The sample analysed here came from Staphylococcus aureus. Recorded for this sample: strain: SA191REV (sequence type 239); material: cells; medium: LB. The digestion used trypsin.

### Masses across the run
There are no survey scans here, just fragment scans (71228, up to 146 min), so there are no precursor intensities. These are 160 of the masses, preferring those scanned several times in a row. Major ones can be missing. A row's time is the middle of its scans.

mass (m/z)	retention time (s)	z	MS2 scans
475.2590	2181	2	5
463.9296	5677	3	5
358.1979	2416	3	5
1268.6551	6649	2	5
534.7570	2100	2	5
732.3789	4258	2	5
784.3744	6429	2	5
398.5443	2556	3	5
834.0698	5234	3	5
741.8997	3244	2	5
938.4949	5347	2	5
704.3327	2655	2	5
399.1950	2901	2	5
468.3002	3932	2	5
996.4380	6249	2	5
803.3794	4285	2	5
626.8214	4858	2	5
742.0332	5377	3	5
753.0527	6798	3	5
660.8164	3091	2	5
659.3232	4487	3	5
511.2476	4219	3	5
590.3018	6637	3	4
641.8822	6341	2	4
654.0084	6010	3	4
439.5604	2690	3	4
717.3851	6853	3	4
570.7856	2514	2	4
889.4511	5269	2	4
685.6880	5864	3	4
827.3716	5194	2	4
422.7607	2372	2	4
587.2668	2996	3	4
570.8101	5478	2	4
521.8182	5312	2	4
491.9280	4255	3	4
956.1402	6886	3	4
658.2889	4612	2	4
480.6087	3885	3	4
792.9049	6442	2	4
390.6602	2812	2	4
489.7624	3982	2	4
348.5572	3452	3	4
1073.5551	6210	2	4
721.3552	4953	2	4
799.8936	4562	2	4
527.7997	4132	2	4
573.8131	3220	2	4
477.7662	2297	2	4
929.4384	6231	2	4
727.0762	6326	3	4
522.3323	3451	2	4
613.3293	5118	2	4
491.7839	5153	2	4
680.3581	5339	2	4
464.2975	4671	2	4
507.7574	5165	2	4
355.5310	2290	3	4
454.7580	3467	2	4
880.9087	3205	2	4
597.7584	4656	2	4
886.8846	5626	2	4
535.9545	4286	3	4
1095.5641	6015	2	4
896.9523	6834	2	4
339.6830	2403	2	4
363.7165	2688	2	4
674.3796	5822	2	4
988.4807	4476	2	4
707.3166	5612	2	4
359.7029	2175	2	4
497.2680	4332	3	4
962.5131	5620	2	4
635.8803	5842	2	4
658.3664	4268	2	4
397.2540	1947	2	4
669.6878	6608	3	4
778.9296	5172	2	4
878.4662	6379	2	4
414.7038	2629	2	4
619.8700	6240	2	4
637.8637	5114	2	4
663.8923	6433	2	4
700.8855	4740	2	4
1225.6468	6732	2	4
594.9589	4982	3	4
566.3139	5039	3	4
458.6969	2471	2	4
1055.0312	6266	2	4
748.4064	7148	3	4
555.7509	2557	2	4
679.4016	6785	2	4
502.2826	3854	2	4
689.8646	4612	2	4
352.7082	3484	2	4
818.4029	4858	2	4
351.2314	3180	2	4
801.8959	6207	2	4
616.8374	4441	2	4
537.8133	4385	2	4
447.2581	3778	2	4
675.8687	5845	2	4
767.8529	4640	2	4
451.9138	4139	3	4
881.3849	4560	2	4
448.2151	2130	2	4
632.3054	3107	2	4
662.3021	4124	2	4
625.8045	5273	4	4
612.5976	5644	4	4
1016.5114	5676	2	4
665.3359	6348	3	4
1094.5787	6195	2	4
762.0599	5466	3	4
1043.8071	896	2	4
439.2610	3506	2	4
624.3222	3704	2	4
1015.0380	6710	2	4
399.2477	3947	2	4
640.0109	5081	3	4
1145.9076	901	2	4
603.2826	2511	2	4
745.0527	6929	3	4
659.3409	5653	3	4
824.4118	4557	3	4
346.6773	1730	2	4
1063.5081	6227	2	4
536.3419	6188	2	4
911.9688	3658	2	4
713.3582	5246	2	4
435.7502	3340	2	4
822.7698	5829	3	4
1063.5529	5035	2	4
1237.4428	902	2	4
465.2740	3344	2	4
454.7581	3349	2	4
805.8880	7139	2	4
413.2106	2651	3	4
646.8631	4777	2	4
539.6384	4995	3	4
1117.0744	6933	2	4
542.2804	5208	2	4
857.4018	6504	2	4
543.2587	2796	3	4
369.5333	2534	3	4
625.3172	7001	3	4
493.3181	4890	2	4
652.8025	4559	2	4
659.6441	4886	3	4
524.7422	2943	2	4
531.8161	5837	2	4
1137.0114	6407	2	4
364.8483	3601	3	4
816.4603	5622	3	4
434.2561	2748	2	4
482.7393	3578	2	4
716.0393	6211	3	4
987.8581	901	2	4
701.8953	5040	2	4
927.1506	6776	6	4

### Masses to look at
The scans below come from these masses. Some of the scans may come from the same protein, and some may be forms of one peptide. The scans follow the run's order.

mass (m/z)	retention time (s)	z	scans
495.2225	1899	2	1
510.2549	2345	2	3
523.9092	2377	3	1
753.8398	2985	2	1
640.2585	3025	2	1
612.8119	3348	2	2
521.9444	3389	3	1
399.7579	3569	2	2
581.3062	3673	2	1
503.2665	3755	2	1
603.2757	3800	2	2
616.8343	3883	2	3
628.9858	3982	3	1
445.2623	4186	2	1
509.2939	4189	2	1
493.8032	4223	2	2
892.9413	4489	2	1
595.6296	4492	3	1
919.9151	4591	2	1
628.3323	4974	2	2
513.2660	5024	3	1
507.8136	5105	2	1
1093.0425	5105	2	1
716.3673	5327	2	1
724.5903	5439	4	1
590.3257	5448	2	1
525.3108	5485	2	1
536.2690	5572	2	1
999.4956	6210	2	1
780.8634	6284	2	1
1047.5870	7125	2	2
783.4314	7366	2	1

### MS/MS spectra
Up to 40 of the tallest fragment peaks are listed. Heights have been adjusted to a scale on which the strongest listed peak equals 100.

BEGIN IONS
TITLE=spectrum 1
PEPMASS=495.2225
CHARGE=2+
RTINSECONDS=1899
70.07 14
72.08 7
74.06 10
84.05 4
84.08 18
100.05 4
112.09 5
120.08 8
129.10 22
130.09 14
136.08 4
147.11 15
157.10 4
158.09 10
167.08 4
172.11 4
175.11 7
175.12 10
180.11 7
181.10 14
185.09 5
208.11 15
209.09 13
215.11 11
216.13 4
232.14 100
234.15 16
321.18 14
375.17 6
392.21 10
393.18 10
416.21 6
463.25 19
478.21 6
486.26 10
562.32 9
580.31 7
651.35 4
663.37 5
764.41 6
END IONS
Candidate sequences:
1. DSVAHSMDK: very likely, 90%
Peak identities: imm(V) (72.08), imm(K-NH3) (84.08), y1-H2O (129.10), y1-NH3 (130.09), y1 (147.11), y3-H2O (375.17), y3 (393.18)

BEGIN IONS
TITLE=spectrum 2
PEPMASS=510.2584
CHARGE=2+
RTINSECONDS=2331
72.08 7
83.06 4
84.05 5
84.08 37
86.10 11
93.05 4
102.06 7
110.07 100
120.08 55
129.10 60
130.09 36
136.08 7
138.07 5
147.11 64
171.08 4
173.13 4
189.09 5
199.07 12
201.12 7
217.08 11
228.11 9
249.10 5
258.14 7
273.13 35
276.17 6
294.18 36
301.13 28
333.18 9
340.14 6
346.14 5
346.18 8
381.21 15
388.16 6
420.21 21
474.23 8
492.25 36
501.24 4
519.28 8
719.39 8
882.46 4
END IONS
Candidate sequences:
1. HYSIVSGEK: very likely, 90%
Peak identities: imm(V) (72.08), imm(E-H2O) (84.05), imm(K-NH3) (84.08), imm(L/I) (86.10), imm(E) (102.06), imm(H) (110.07), y1-H2O (129.10), y1-NH3 (130.09), imm(Y) (136.08), y1 (147.11), int. SI-CO (173.13), int. SI (201.12), y2-H2O (258.14), a2 (273.13), b2 (301.13), y3 (333.18), b3 (388.16), y4 (420.21), b4 (501.24), y5 (519.28), y7 (719.39), y8 (882.46)

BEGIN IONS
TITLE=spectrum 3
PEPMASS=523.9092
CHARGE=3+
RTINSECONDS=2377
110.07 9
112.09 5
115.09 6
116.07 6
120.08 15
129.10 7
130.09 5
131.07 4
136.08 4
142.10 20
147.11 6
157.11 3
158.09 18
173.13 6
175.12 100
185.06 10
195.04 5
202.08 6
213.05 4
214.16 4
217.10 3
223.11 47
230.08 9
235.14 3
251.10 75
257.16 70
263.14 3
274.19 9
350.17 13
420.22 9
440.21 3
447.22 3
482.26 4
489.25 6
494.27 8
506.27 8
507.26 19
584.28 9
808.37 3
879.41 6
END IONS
Candidate sequences:
1. DNFNSIASHHDNAK: very likely, 90%
Peak identities: imm(H) (110.07), imm(F) (120.08), y1-H2O (129.10), y1-NH3 (130.09), y1 (147.11), a2 (202.08), b2-NH3 (213.05), b2 (230.08), y8^2+ (440.21), y4 (447.22), y5 (584.28), y7 (808.37), y8 (879.41)

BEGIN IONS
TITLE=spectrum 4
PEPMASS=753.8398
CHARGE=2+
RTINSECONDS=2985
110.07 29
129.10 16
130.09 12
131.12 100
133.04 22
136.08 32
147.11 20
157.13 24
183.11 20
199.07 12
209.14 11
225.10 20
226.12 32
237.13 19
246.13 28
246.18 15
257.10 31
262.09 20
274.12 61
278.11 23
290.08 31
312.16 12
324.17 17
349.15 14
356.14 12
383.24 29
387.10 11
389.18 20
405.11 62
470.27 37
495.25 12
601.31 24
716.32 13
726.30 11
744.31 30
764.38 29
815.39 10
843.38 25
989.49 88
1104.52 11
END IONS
Candidate sequences:
1. LC[Carbamidomethyl]EDPQYMSHVK: near certain, 99%
Peak identities: imm(H) (110.07), y1-H2O (129.10), y1-NH3 (130.09), imm(C(cam)) (133.04), imm(Y) (136.08), y1 (147.11), int. HV-CO (209.14), int. SH (225.10), int. PQ (226.12), int. HV (237.13), a2 (246.13), y2 (246.18), int. C[Carbamidomethyl]E-CO (262.09), b2 (274.12), int. C[Carbamidomethyl]E (290.08), int. SHV (324.17), int. MSH (356.14), y3 (383.24), int. C[Carbamidomethyl]ED-H2O (387.10), int. PQY (389.18), int. C[Carbamidomethyl]ED (405.11), y4 (470.27), y8^2+ (495.25), y5 (601.31), int. PQYMSH (744.31), y6 (764.38), y8 (989.49), y9 (1104.52)

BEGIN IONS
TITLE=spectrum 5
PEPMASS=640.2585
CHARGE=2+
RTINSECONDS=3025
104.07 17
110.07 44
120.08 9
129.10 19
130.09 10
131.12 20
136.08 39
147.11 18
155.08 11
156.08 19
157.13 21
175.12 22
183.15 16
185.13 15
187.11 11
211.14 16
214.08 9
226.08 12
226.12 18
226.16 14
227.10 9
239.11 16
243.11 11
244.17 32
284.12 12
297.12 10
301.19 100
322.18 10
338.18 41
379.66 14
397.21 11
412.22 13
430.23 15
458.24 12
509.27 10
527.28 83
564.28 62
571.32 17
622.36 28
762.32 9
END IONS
Candidate sequences:
1. LC[Carbamidomethyl]EDPQYMSH: toss-up, 45%
Peak identities: imm(H) (110.07), imm(Y) (136.08), y1 (156.08), y2 (243.11), y6 (762.32)

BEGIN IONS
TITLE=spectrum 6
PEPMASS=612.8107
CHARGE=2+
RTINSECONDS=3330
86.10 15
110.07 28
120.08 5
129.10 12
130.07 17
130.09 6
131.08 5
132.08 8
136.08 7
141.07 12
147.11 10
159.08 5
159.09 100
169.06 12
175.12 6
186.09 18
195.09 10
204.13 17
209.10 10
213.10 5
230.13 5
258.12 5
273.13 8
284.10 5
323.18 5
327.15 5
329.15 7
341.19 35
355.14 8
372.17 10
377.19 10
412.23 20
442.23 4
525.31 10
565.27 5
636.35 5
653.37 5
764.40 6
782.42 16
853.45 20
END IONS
Candidate sequences:
1. ANWAEQIAHGK: near certain, 99%
Peak identities: imm(L/I) (86.10), imm(H) (110.07), y1-H2O (129.10), y1-NH3 (130.09), y1 (147.11), imm(W) (159.09), b2-NH3 (169.06), b2 (186.09), int. HG (195.09), y2 (204.13), int. AH (209.10), int. WA-CO (230.13), int. WA (258.12), y3-H2O (323.18), int. AEQ (329.15), y3 (341.19), b3-NH3 (355.14), b3 (372.17), y4 (412.23), int. AEQI (442.23), y5 (525.31), y6-NH3 (636.35), y6 (653.37), y7-H2O (764.40), y7 (782.42), y8 (853.45)

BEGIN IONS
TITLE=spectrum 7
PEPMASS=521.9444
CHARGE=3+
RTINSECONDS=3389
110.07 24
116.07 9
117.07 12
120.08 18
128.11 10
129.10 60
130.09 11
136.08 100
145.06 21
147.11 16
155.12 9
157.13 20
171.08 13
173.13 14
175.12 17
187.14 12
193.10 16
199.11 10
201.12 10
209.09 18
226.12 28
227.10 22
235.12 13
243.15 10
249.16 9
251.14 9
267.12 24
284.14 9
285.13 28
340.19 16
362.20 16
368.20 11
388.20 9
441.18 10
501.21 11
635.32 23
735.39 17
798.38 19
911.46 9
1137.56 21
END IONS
Candidate sequences:
1. LANKPEIYIC[Carbamidomethyl]GGTK: very likely, 90%
Peak identities: y2-NH3^2+ (116.07), y1-H2O (129.10), y1-NH3 (130.09), imm(Y) (136.08), y1 (147.11), a2 (157.13), int. PEI (340.19), y4 (362.20), y6 (635.32), y7 (798.38), y8 (911.46), y10 (1137.56)

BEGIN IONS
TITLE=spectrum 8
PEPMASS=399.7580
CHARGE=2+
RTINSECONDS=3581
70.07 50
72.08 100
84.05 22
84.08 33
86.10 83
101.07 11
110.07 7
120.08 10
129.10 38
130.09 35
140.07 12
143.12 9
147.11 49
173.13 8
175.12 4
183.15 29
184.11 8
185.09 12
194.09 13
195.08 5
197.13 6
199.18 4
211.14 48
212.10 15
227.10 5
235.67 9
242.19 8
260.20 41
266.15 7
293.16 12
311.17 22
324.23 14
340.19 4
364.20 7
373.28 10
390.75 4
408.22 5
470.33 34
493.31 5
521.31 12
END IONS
Candidate sequences:
1. QTVPLLK: near certain, 99%
Peak identities: imm(P) (70.07), imm(V) (72.08), imm(Q-NH3) (84.05), imm(K-NH3) (84.08), imm(L/I) (86.10), a1 (101.07), y1-H2O (129.10), y1-NH3 (130.09), y1 (147.11), int. PL-CO (183.15), int. VP (197.13), int. PL (211.14), b2-H2O (212.10), y4^2+ (235.67), y2-H2O (242.19), y2 (260.20), b3-H2O (311.17), int. PLL (324.23), y3 (373.28), parent-H2O^2+ (390.75), b4-H2O (408.22), y4 (470.33), b5-H2O (521.31)

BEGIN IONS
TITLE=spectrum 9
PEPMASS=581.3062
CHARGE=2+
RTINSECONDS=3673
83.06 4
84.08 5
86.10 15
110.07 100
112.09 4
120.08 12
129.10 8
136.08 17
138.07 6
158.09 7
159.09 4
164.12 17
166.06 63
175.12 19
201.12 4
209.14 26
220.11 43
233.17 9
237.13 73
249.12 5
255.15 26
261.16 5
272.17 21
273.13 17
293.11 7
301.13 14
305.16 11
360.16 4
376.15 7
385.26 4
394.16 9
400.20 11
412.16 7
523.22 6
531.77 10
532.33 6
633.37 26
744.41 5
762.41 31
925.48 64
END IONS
Candidate sequences:
1. VHYETFIPR: near certain, 99%
Peak identities: imm(L/I) (86.10), imm(H) (110.07), imm(R-NH3) (112.09), imm(F) (120.08), imm(Y) (136.08), y1-NH3 (158.09), y1 (175.12), a2 (209.14), int. FI-CO (233.17), b2 (237.13), int. TF (249.12), y2-NH3 (255.15), int. FI (261.16), y2 (272.17), int. HY-CO (273.13), int. YE (293.11), int. HY (301.13), int. YET-H2O (376.15), y3 (385.26), int. YET (394.16), b3 (400.20), y8^2+ (531.77), y4 (532.33), y5 (633.37), y6-H2O (744.41), y6 (762.41), y7 (925.48)

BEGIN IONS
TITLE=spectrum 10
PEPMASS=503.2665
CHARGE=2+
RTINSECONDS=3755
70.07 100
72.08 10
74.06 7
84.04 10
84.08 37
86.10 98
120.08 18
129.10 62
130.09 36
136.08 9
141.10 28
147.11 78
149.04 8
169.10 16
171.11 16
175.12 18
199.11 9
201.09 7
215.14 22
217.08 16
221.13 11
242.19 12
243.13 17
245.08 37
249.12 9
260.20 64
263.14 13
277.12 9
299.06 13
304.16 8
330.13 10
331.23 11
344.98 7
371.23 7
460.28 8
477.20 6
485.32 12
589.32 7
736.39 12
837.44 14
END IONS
Candidate sequences:
1. APTFEEALK: near certain, 99%
Peak identities: imm(P) (70.07), imm(T) (74.06), imm(E-H2O) (84.04), imm(K-NH3) (84.08), imm(L/I) (86.10), imm(F) (120.08), y1-H2O (129.10), y1-NH3 (130.09), a2 (141.10), y1 (147.11), b2 (169.10), int. PT-CO (171.11), int. PT (199.11), int. EA (201.09), int. TF-CO (221.13), y2-H2O (242.19), int. TF (249.12), y2 (260.20), int. FE (277.12), int. EEA (330.13), y3 (331.23), y4 (460.28), int. FEEA (477.20), y5 (589.32), y6 (736.39), y7 (837.44)

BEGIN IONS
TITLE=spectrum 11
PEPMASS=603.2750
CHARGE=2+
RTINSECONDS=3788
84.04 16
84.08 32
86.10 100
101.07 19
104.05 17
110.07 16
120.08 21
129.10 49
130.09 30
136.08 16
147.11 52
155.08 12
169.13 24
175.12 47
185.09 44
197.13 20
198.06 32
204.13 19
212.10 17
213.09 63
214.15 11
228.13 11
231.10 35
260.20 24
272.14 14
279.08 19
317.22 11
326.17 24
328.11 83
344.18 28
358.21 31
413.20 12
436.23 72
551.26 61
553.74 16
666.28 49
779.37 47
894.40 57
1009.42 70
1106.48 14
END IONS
Candidate sequences:
1. VPDDLDDFNR: near certain, 99%
Peak identities: imm(L/I) (86.10), imm(F) (120.08), a2 (169.13), y1 (175.12), int. PD-CO (185.09), b2 (197.13), int. PD (213.09), y2-NH3 (272.14), int. PDD (328.11), y3 (436.23), y4 (551.26), y9^2+ (553.74), y5 (666.28), y6 (779.37), y7 (894.40), y8 (1009.42), y9 (1106.48)

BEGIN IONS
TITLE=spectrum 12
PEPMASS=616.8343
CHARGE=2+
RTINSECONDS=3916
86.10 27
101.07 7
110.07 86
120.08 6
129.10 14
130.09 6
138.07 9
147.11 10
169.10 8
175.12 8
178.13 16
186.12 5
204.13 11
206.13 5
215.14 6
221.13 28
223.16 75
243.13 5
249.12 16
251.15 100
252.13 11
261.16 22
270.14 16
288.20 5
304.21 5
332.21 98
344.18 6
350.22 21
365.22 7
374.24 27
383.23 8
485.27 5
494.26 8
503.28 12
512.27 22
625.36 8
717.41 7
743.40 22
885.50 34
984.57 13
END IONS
Candidate sequences:
1. TFIQPTQELR: very likely, 90%
Peak identities: imm(L/I) (86.10), imm(Q) (101.07), imm(F) (120.08), y1 (175.12), a2 (221.13), b2 (249.12), y2 (288.20), y6 (743.40)

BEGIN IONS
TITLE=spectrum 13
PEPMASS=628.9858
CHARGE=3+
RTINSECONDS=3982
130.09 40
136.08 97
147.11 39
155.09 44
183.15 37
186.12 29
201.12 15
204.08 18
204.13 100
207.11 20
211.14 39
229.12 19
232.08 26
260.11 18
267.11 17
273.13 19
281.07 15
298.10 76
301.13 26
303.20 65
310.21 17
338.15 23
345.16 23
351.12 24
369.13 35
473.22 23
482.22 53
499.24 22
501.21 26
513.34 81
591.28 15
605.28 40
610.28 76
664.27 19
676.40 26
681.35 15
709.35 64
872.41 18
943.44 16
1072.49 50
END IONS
Candidate sequences:
1. HC[Carbamidomethyl]ALQVYAEHYPIVGK: near certain, 99%
Peak identities: y1-NH3 (130.09), imm(Y) (136.08), y1 (147.11), int. PI-CO (183.15), y2-H2O (186.12), int. C[Carbamidomethyl]A-CO (204.08), y2 (204.13), int. PI (211.14), int. C[Carbamidomethyl]A (232.08), int. EH (267.11), int. HY-CO (273.13), b2 (298.10), int. HY (301.13), y3 (303.20), int. PIV (310.21), int. AEH (338.15), int. C[Carbamidomethyl]AL (345.16), b3-H2O (351.12), b3 (369.13), int. C[Carbamidomethyl]ALQ (473.22), b4 (482.22), int. YAEH (501.21), y5 (513.34), b10^2+ (605.28), b5 (610.28), y6 (676.40), a6 (681.35), b6 (709.35), b7 (872.41), b8 (943.44), b9 (1072.49)

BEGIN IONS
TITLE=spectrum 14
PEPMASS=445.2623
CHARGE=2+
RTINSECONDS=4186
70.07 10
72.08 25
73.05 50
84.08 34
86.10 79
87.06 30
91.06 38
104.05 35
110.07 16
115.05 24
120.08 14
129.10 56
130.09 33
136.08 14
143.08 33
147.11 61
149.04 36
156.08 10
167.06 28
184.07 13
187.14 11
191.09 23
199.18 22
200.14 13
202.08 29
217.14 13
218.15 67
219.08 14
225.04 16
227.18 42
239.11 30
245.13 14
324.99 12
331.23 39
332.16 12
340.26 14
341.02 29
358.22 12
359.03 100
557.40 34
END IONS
Candidate sequences:
1. GGSMLLLAK: near certain, 99%
Peak identities: imm(K-NH3) (84.08), imm(L/I) (86.10), a2 (87.06), imm(M) (104.05), b2 (115.05), y1-H2O (129.10), y1-NH3 (130.09), y1 (147.11), b3-H2O (184.07), y2-H2O (200.14), b3 (202.08), y2 (218.15), y3 (331.23), int. SML (332.16), int. LLL (340.26), int. MLL (358.22), y5 (557.40)

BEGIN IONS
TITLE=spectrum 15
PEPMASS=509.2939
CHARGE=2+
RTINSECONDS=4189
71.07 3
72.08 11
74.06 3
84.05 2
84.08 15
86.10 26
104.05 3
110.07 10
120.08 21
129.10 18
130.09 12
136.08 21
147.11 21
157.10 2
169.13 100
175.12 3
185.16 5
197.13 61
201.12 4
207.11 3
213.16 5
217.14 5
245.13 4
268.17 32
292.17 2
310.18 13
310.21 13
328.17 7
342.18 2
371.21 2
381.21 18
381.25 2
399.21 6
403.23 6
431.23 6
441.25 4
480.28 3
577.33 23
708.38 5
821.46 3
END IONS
Candidate sequences:
1. PVIMPVAYK: near certain, 99%
Peak identities: imm(V) (72.08), imm(K-NH3) (84.08), imm(L/I) (86.10), imm(M) (104.05), y1-H2O (129.10), y1-NH3 (130.09), imm(Y) (136.08), y1 (147.11), a2 (169.13), int. VI-CO (185.16), b2 (197.13), int. VI (213.16), int. IM-CO (217.14), int. IM (245.13), int. PVA (268.17), y2-H2O (292.17), y2 (310.18), b3 (310.21), int. MPV (328.17), int. IMP (342.18), y3 (381.21), int. MPVA (399.21), int. PVAY (431.23), b4 (441.25), y4 (480.28), y5 (577.33), y6 (708.38), y7 (821.46)

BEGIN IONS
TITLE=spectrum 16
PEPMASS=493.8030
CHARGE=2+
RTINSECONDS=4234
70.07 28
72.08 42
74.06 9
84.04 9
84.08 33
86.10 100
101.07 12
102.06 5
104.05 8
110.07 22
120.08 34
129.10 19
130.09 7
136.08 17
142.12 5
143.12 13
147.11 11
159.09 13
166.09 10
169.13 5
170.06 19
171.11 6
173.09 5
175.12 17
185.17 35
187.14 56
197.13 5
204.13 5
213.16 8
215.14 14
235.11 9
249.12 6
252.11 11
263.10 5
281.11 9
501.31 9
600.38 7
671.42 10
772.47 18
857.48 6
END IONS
Candidate sequences:
1. TLTAVLNVR: near certain, 99%
Peak identities: imm(V) (72.08), a1 (74.06), imm(L/I) (86.10), int. AV-CO (143.12), int. AV (171.11), int. TA (173.09), y1 (175.12), int. VL-CO (185.17), a2 (187.14), b2-H2O (197.13), int. VL (213.16), b2 (215.14), y4 (501.31), y5 (600.38), y6 (671.42), y7 (772.47)

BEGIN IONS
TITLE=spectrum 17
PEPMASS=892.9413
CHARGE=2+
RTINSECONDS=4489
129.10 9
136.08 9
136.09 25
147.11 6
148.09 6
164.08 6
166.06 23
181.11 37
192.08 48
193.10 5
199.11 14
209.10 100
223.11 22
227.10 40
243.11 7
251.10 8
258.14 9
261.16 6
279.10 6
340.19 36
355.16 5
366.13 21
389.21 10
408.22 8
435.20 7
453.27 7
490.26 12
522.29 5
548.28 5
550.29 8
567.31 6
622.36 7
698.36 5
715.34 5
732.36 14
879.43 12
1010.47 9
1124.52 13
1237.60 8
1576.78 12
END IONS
Candidate sequences:
1. AHPELLNMFNQTNQK: near certain, 99%
Peak identities: y1-H2O (129.10), y1 (147.11), a2 (181.11), int. PE-CO (199.11), b2 (209.10), int. PE (227.10), int. NQ (243.11), y2-NH3 (258.14), int. PEL (340.19), y3 (389.21), b4 (435.20), int. PELL (453.27), y4 (490.26), b5 (548.28), int. PELLN (567.31), y6-NH3 (715.34), y6 (732.36), y7 (879.43), y8 (1010.47), y9 (1124.52), y10 (1237.60), y13 (1576.78)

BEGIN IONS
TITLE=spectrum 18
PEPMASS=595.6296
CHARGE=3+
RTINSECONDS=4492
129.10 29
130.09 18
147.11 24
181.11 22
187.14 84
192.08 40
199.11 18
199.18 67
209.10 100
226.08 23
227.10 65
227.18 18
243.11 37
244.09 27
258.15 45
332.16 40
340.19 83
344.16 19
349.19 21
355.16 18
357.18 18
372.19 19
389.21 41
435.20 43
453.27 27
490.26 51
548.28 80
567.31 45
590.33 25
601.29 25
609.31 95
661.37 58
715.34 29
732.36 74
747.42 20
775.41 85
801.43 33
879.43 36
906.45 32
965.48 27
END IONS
The same neutral mass as scan 17, in a different charge state and at about the same time. Recurring here: scan 17's b2, b4, b5, y1, y3, y4, y6 and y7.
Candidate sequences:
1. AHPELLNMFNQTNQK: near certain, 99%
Peak identities: y1-H2O (129.10), y1-NH3 (130.09), y1 (147.11), a2 (181.11), int. PE-CO (199.11), int. LL-CO (199.18), b2 (209.10), int. PE (227.10), int. LL (227.18), int. NQ (243.11), y2-NH3 (258.15), int. PEL (340.19), int. NQT (344.16), y3-NH3 (372.19), y3 (389.21), b4 (435.20), int. PELL (453.27), y4 (490.26), b5 (548.28), int. PELLN (567.31), y5-NH3 (601.29), b6 (661.37), y6-NH3 (715.34), y6 (732.36), a7 (747.42), b7 (775.41), y7 (879.43), b8 (906.45)

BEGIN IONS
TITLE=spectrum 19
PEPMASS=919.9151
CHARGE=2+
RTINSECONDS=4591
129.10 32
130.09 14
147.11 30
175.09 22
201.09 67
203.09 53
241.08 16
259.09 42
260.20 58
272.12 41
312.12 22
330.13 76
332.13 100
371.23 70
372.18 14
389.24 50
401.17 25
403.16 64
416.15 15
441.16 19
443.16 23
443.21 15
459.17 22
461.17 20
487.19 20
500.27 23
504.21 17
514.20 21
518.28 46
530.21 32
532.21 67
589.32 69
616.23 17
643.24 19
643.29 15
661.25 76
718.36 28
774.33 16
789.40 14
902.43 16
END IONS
Candidate sequences:
1. SDVYDGMLYDAPDHLK: toss-up, 60%
Peak identities: y1-H2O (129.10), y1-NH3 (130.09), y1 (147.11), y2 (260.20)

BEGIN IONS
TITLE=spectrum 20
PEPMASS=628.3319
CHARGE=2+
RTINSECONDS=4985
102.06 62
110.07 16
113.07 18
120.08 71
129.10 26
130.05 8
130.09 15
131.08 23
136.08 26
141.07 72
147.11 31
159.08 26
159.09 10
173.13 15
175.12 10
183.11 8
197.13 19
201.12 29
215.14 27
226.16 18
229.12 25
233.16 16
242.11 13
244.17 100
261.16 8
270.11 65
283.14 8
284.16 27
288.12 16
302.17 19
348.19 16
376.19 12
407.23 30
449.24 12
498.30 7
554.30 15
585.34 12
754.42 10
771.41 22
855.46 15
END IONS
Candidate sequences:
1. GTEITSIFYPK: near certain, 99%
Peak identities: imm(E) (102.06), imm(F) (120.08), y1-H2O (129.10), y1-NH3 (130.09), a2 (131.08), imm(Y) (136.08), b2-H2O (141.07), y1 (147.11), b2 (159.08), int. SI-CO (173.13), int. SI-H2O (183.11), int. IT-H2O (197.13), int. SI (201.12), int. IT (215.14), y2-H2O (226.16), int. IF-CO (233.16), y2 (244.17), int. IF (261.16), b3-H2O (270.11), int. ITS-H2O (284.16), b3 (288.12), int. ITS (302.17), int. SIF (348.19), y3 (407.23), int. TSIF (449.24), y4 (554.30), y6 (754.42), y7 (855.46)

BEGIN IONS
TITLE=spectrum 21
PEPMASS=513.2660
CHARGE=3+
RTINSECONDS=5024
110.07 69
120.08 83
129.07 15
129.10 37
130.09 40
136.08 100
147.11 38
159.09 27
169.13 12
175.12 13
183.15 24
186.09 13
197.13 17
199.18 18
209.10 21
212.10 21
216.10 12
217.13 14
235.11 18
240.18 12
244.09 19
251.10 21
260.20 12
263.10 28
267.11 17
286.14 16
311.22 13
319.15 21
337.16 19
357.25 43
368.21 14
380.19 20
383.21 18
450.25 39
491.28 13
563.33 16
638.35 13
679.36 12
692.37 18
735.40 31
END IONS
Candidate sequences:
1. MNEQWLEHLPLK: very likely, 90%
Peak identities: imm(H) (110.07), y1-H2O (129.10), y1-NH3 (130.09), y1 (147.11), imm(W) (159.09), y2 (260.20), y3 (357.25), int. LEH (380.19), y10-NH3^2+ (638.35)

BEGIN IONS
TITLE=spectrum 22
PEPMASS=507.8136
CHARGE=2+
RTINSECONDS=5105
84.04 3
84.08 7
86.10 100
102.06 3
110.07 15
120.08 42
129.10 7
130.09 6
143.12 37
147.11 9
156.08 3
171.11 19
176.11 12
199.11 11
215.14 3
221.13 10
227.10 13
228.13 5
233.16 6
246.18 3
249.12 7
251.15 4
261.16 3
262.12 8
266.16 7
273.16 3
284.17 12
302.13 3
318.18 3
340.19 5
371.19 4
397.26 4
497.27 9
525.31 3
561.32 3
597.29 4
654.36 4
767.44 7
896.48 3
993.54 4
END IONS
Candidate sequences:
1. GLGLLTEAIK: very likely, 90%
Peak identities: imm(E-H2O) (84.04), imm(K-NH3) (84.08), imm(L/I) (86.10), imm(E) (102.06), y1-H2O (129.10), y1-NH3 (130.09), a2 (143.12), y1 (147.11), b2 (171.11), int. LT (215.14), b3 (228.13), int. TEA (302.13), y5 (561.32)

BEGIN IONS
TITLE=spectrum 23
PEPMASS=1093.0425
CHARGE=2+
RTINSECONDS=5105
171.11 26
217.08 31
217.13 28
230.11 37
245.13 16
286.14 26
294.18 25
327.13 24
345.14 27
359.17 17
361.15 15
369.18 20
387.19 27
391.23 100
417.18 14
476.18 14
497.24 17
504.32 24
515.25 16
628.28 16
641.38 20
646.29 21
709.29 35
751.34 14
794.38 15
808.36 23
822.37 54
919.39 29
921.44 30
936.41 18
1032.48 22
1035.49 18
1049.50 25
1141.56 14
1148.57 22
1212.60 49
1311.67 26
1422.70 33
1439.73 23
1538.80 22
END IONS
Candidate sequences:
1. GLDTQMVQVAENEQHLPFK picked at isotope +1: near certain, 99%
Peak identities: b2 (171.11), int. DT (217.08), int. PF-CO (217.13), int. TQ (230.11), int. PF (245.13), b3 (286.14), y2 (294.18), int. DTQ-H2O (327.13), int. DTQ (345.14), int. QMV (359.17), int. TQM (361.15), b4-H2O (369.18), b4 (387.19), y3 (391.23), int. DTQM (476.18), b5-H2O (497.24), y4 (504.32), b5 (515.25), b6-H2O (628.28), y5 (641.38), b6 (646.29), y9 (1141.56), y10 (1212.60), y11 (1311.67), y12-NH3 (1422.70), y12 (1439.73), y13 (1538.80)

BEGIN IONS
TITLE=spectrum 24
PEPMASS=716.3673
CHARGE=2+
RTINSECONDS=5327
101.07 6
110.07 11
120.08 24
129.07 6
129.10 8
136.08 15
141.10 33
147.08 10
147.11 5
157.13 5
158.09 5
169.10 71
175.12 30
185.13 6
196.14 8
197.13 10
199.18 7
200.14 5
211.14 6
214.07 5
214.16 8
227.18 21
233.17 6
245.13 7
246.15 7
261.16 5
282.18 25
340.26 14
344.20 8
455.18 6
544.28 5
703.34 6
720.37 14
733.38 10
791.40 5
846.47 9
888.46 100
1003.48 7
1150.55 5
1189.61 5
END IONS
Candidate sequences:
1. PALFDPAPLYGDR: near certain, 99%
Peak identities: imm(F) (120.08), imm(Y) (136.08), a2 (141.10), int. AL-CO (157.13), y1-NH3 (158.09), b2 (169.10), y1 (175.12), int. AL (185.13), int. PL (211.14), int. LF-CO (233.17), int. LF (261.16), b3 (282.18), b5 (544.28), y6-NH3 (703.34), y6 (720.37), y7 (791.40), y8 (888.46), y9 (1003.48), y10 (1150.55)

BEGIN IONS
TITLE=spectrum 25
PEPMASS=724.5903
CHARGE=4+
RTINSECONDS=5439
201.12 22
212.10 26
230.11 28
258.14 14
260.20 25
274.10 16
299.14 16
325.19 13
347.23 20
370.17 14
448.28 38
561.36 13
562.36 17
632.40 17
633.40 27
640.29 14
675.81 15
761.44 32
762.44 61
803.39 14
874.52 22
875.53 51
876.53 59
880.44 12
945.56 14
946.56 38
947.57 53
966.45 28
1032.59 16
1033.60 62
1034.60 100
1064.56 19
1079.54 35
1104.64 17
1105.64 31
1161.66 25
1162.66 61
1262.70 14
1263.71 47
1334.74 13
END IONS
Candidate sequences:
1. ASDVIEHHNFEALADIFNEC[Carbamidomethyl]HADLK: toss-up, 60%
Peak identities: y2 (260.20), b3 (274.10), b11^2+ (640.29), b12^2+ (675.81)

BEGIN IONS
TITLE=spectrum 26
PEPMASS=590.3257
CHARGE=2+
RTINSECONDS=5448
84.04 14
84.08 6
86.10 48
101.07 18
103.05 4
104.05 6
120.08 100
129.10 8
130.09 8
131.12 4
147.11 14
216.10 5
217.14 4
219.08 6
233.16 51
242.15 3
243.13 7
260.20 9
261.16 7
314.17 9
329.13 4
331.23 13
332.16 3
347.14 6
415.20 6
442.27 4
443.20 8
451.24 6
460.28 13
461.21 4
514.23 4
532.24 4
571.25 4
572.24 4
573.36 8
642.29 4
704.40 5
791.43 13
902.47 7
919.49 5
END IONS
Candidate sequences:
1. FLQSMIEALK: near certain, 99%
Peak identities: imm(E-H2O) (84.04), imm(K-NH3) (84.08), imm(L/I) (86.10), imm(Q) (101.07), imm(M) (104.05), imm(F) (120.08), y1-H2O (129.10), y1-NH3 (130.09), y1 (147.11), int. QS (216.10), int. SM (219.08), a2 (233.16), int. LQ (242.15), int. IE (243.13), y2 (260.20), b2 (261.16), int. IEA (314.17), int. QSM-H2O (329.13), y3 (331.23), int. SMI (332.16), int. QSM (347.14), y4-H2O (442.27), y8-H2O^2+ (451.24), y4 (460.28), int. SMIE (461.21), y5 (573.36), y6 (704.40), y7 (791.43), y8-NH3 (902.47), y8 (919.49)

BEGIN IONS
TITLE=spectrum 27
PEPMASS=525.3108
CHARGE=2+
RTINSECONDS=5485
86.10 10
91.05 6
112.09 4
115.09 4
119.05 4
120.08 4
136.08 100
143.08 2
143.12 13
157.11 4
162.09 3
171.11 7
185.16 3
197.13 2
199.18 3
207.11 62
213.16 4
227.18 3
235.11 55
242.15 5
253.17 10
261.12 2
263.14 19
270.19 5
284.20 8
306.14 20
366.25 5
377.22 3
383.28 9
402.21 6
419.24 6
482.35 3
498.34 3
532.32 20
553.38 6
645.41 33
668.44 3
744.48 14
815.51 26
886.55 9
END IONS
Candidate sequences: unidentified

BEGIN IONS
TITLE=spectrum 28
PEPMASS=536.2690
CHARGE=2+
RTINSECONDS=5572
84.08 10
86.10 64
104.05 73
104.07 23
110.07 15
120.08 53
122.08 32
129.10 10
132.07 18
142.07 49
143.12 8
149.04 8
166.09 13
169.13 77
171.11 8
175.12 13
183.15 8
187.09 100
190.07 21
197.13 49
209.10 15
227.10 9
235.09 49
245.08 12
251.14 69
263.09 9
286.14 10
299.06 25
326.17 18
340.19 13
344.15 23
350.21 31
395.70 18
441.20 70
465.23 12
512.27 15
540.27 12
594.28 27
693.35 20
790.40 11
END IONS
Candidate sequences: unknown

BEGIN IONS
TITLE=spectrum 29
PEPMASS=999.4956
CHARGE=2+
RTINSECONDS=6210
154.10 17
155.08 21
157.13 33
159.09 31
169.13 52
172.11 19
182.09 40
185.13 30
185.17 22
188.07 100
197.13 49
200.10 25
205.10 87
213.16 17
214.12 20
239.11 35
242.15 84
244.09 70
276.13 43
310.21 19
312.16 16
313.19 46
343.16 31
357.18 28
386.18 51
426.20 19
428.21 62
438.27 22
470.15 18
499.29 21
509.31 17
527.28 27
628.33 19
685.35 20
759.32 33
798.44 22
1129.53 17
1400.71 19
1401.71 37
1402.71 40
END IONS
Candidate sequences:
1. AIQDVTGLEENDPVIQAW: near certain, 99%
Peak identities: a2 (157.13), imm(W) (159.09), b2 (185.13), y1 (205.10), y2 (276.13), int. PVI (310.21), int. DPV (312.16), b3 (313.19), int. QDV (343.16), int. IQD (357.18), y3-H2O (386.18), int. NDPV (426.20), b4 (428.21), int. PVIQ (438.27), a5 (499.29), int. PVIQA (509.31), b5 (527.28), b6 (628.33), b7 (685.35), b8 (798.44)

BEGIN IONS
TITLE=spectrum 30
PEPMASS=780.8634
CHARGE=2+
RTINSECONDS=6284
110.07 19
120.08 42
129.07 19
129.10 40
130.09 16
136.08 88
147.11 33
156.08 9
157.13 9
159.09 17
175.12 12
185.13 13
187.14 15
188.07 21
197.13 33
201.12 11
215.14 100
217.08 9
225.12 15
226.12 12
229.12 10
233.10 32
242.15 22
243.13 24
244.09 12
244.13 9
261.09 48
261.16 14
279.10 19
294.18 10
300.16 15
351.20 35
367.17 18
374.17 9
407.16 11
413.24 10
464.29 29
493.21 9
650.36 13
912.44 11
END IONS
Candidate sequences:
1. EIYDQMMWIGFK: near certain, 99%
Peak identities: imm(F) (120.08), y1-H2O (129.10), y1-NH3 (130.09), imm(Y) (136.08), y1 (147.11), imm(W) (159.09), a2 (215.14), b2-H2O (225.12), b2 (243.13), int. DQ (244.09), int. YD (279.10), y2 (294.18), y3 (351.20), int. YDQ (407.16), y4 (464.29), y5 (650.36), y7 (912.44)

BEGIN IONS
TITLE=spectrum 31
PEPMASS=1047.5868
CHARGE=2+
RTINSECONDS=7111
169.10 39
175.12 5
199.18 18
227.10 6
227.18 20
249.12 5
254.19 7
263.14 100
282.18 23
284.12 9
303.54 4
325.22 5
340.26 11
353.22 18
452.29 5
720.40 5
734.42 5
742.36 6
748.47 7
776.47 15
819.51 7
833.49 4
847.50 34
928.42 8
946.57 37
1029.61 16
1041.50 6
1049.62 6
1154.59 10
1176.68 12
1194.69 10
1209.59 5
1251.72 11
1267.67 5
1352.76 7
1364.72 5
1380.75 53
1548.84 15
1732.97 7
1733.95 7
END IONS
Candidate sequences:
1. IILIGEHAVTFGEPAIAVPF: near certain, 99%
Peak identities: int. PA (169.10), a2 (199.18), int. EP (227.10), b2 (227.18), int. TF (249.12), y2 (263.14), int. PAI (282.18), int. GEP (284.12), b3 (340.26), int. PAIA (353.22), int. PAIAV (452.29), a7 (748.47), b7 (776.47), a8 (819.51), b8 (847.50), b9 (946.57), b10-H2O (1029.61), b11-H2O (1176.68), b11 (1194.69), b12 (1251.72), a13 (1352.76), b13 (1380.75), b15 (1548.84), b17 (1732.97)

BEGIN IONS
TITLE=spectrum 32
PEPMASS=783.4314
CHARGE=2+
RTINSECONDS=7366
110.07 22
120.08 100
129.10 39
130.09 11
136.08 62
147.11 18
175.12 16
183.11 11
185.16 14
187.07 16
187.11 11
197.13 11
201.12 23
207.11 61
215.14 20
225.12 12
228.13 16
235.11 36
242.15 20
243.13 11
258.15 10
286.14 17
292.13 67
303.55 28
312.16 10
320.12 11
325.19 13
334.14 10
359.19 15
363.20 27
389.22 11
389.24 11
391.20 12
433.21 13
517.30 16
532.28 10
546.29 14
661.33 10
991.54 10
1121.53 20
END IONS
Candidate sequences:
1. AYGVIADVFIQIEK: near certain, 99%
Peak identities: imm(F) (120.08), y1-H2O (129.10), y1-NH3 (130.09), imm(Y) (136.08), y1 (147.11), int. AD (187.07), a2 (207.11), int. IE-CO (215.14), int. IE-H2O (225.12), b2 (235.11), int. IQ (242.15), int. IE (243.13), y2-H2O (258.15), int. ADV (286.14), b3 (292.13), a4 (363.20), int. FIQ (389.22), y3 (389.24), b4 (391.20), int. ADVF (433.21), y4 (517.30), y8 (991.54)

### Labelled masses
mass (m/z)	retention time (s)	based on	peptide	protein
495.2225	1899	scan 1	DSVAHSMDK	Fructosamine kinase (A0A0D3QB98)
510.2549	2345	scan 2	HYSIVSGEK	nitric oxide dioxygenase (A0A0D6FS79)
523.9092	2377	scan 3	DNFNSIASHHDNAK	nitric oxide dioxygenase (A0A0D6FS79)
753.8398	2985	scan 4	LC[Carbamidomethyl]EDPQYMSHVK	mvaK1
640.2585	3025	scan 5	LC[Carbamidomethyl]EDPQYMSH (only a guess)	mvaK1, if the peptide is right
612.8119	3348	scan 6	ANWAEQIAHGK	mvaK1
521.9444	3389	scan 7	LANKPEIYIC[Carbamidomethyl]GGTK	nitric oxide dioxygenase (A0A0D6FS79)
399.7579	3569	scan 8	QTVPLLK	nitric oxide dioxygenase (A0A0D6FS79)
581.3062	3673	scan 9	VHYETFIPR	nitric oxide dioxygenase (A0A0D6FS79)
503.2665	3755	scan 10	APTFEEALK	purF
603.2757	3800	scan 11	VPDDLDDFNR	SAV1875
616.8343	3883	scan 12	TFIQPTQELR	purF
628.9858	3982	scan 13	HC[Carbamidomethyl]ALQVYAEHYPIVGK	nitric oxide dioxygenase (A0A0D6FS79)
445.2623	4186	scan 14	GGSMLLLAK	mvaK1
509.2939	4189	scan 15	PVIMPVAYK	nitric oxide dioxygenase (A0A0D6FS79)
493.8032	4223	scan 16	TLTAVLNVR	SAV1875
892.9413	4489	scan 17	AHPELLNMFNQTNQK	nitric oxide dioxygenase (A0A0D6FS79)
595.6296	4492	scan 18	AHPELLNMFNQTNQK	nitric oxide dioxygenase (A0A0D6FS79)
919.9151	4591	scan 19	SDVYDGMLYDAPDHLK (uncertain)	mvaK1, if the peptide is right
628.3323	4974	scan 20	GTEITSIFYPK	nitric oxide dioxygenase (A0A0D6FS79)
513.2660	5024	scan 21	MNEQWLEHLPLK	Fructosamine kinase (A0A0D3QB98)
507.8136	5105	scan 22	GLGLLTEAIK	purF
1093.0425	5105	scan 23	GLDTQMVQVAENEQHLPFK picked at isotope +1	nitric oxide dioxygenase (A0A0D6FS79)
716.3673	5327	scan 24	PALFDPAPLYGDR	Fructosamine kinase (A0A0D3QB98)
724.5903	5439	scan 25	ASDVIEHHNFEALADIFNEC[Carbamidomethyl]HADLK (uncertain)	mvaK1, if the peptide is right
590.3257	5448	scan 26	FLQSMIEALK	nitric oxide dioxygenase (A0A0D6FS79)
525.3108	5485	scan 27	unknown	-
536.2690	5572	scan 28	unknown	-
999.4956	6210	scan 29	AIQDVTGLEENDPVIQAW	nitric oxide dioxygenase (A0A0D6FS79)
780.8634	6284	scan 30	EIYDQMMWIGFK	nitric oxide dioxygenase (A0A0D6FS79)
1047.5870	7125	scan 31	IILIGEHAVTFGEPAIAVPF	mvaK1
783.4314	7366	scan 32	AYGVIADVFIQIEK	nitric oxide dioxygenase (A0A0D6FS79)

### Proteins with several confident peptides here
- Scans 1, 21 and 24: 3 peptides of Fructosamine kinase (ACR79_09640, A0A0D3QB98). These scans cover residues 1-12, 205-217 and 273-281 of its 288 residues.
- Scans 2, 3, 7, 8, 9, 13, 15, 17, 18, 20, 23, 26, 29, 30 and 32: 14 peptides of nitric oxide dioxygenase (ACR79_06230, A0A0D6FS79). These scans cover residues 12-18, 21-31, 35-49, 76-100, 105-122, 125-150, 201-209, 283-315, 336-359 and 368-376 of its 381 residues.
- Scans 4, 6, 14 and 31: 4 peptides of mevalonate kinase (mvaK1, Q9FD85). These scans cover residues 13-32, 130-140, 195-206 and 271-279 of its 306 residues. Scans 5, 19 and 25 may belong here too.
- Scans 10, 12 and 22: 3 peptides of Amidophosphoribosyltransferase (purF, A0A7I8NN80). These scans cover residues 56-65, 150-158 and 323-332 of its 494 residues.
- Scans 11 and 16: 2 peptides of Uncharacterized protein SAV1875 (SAV1875, P0A0K0). These scans cover residues 121-129 and 155-164 of its 171 residues.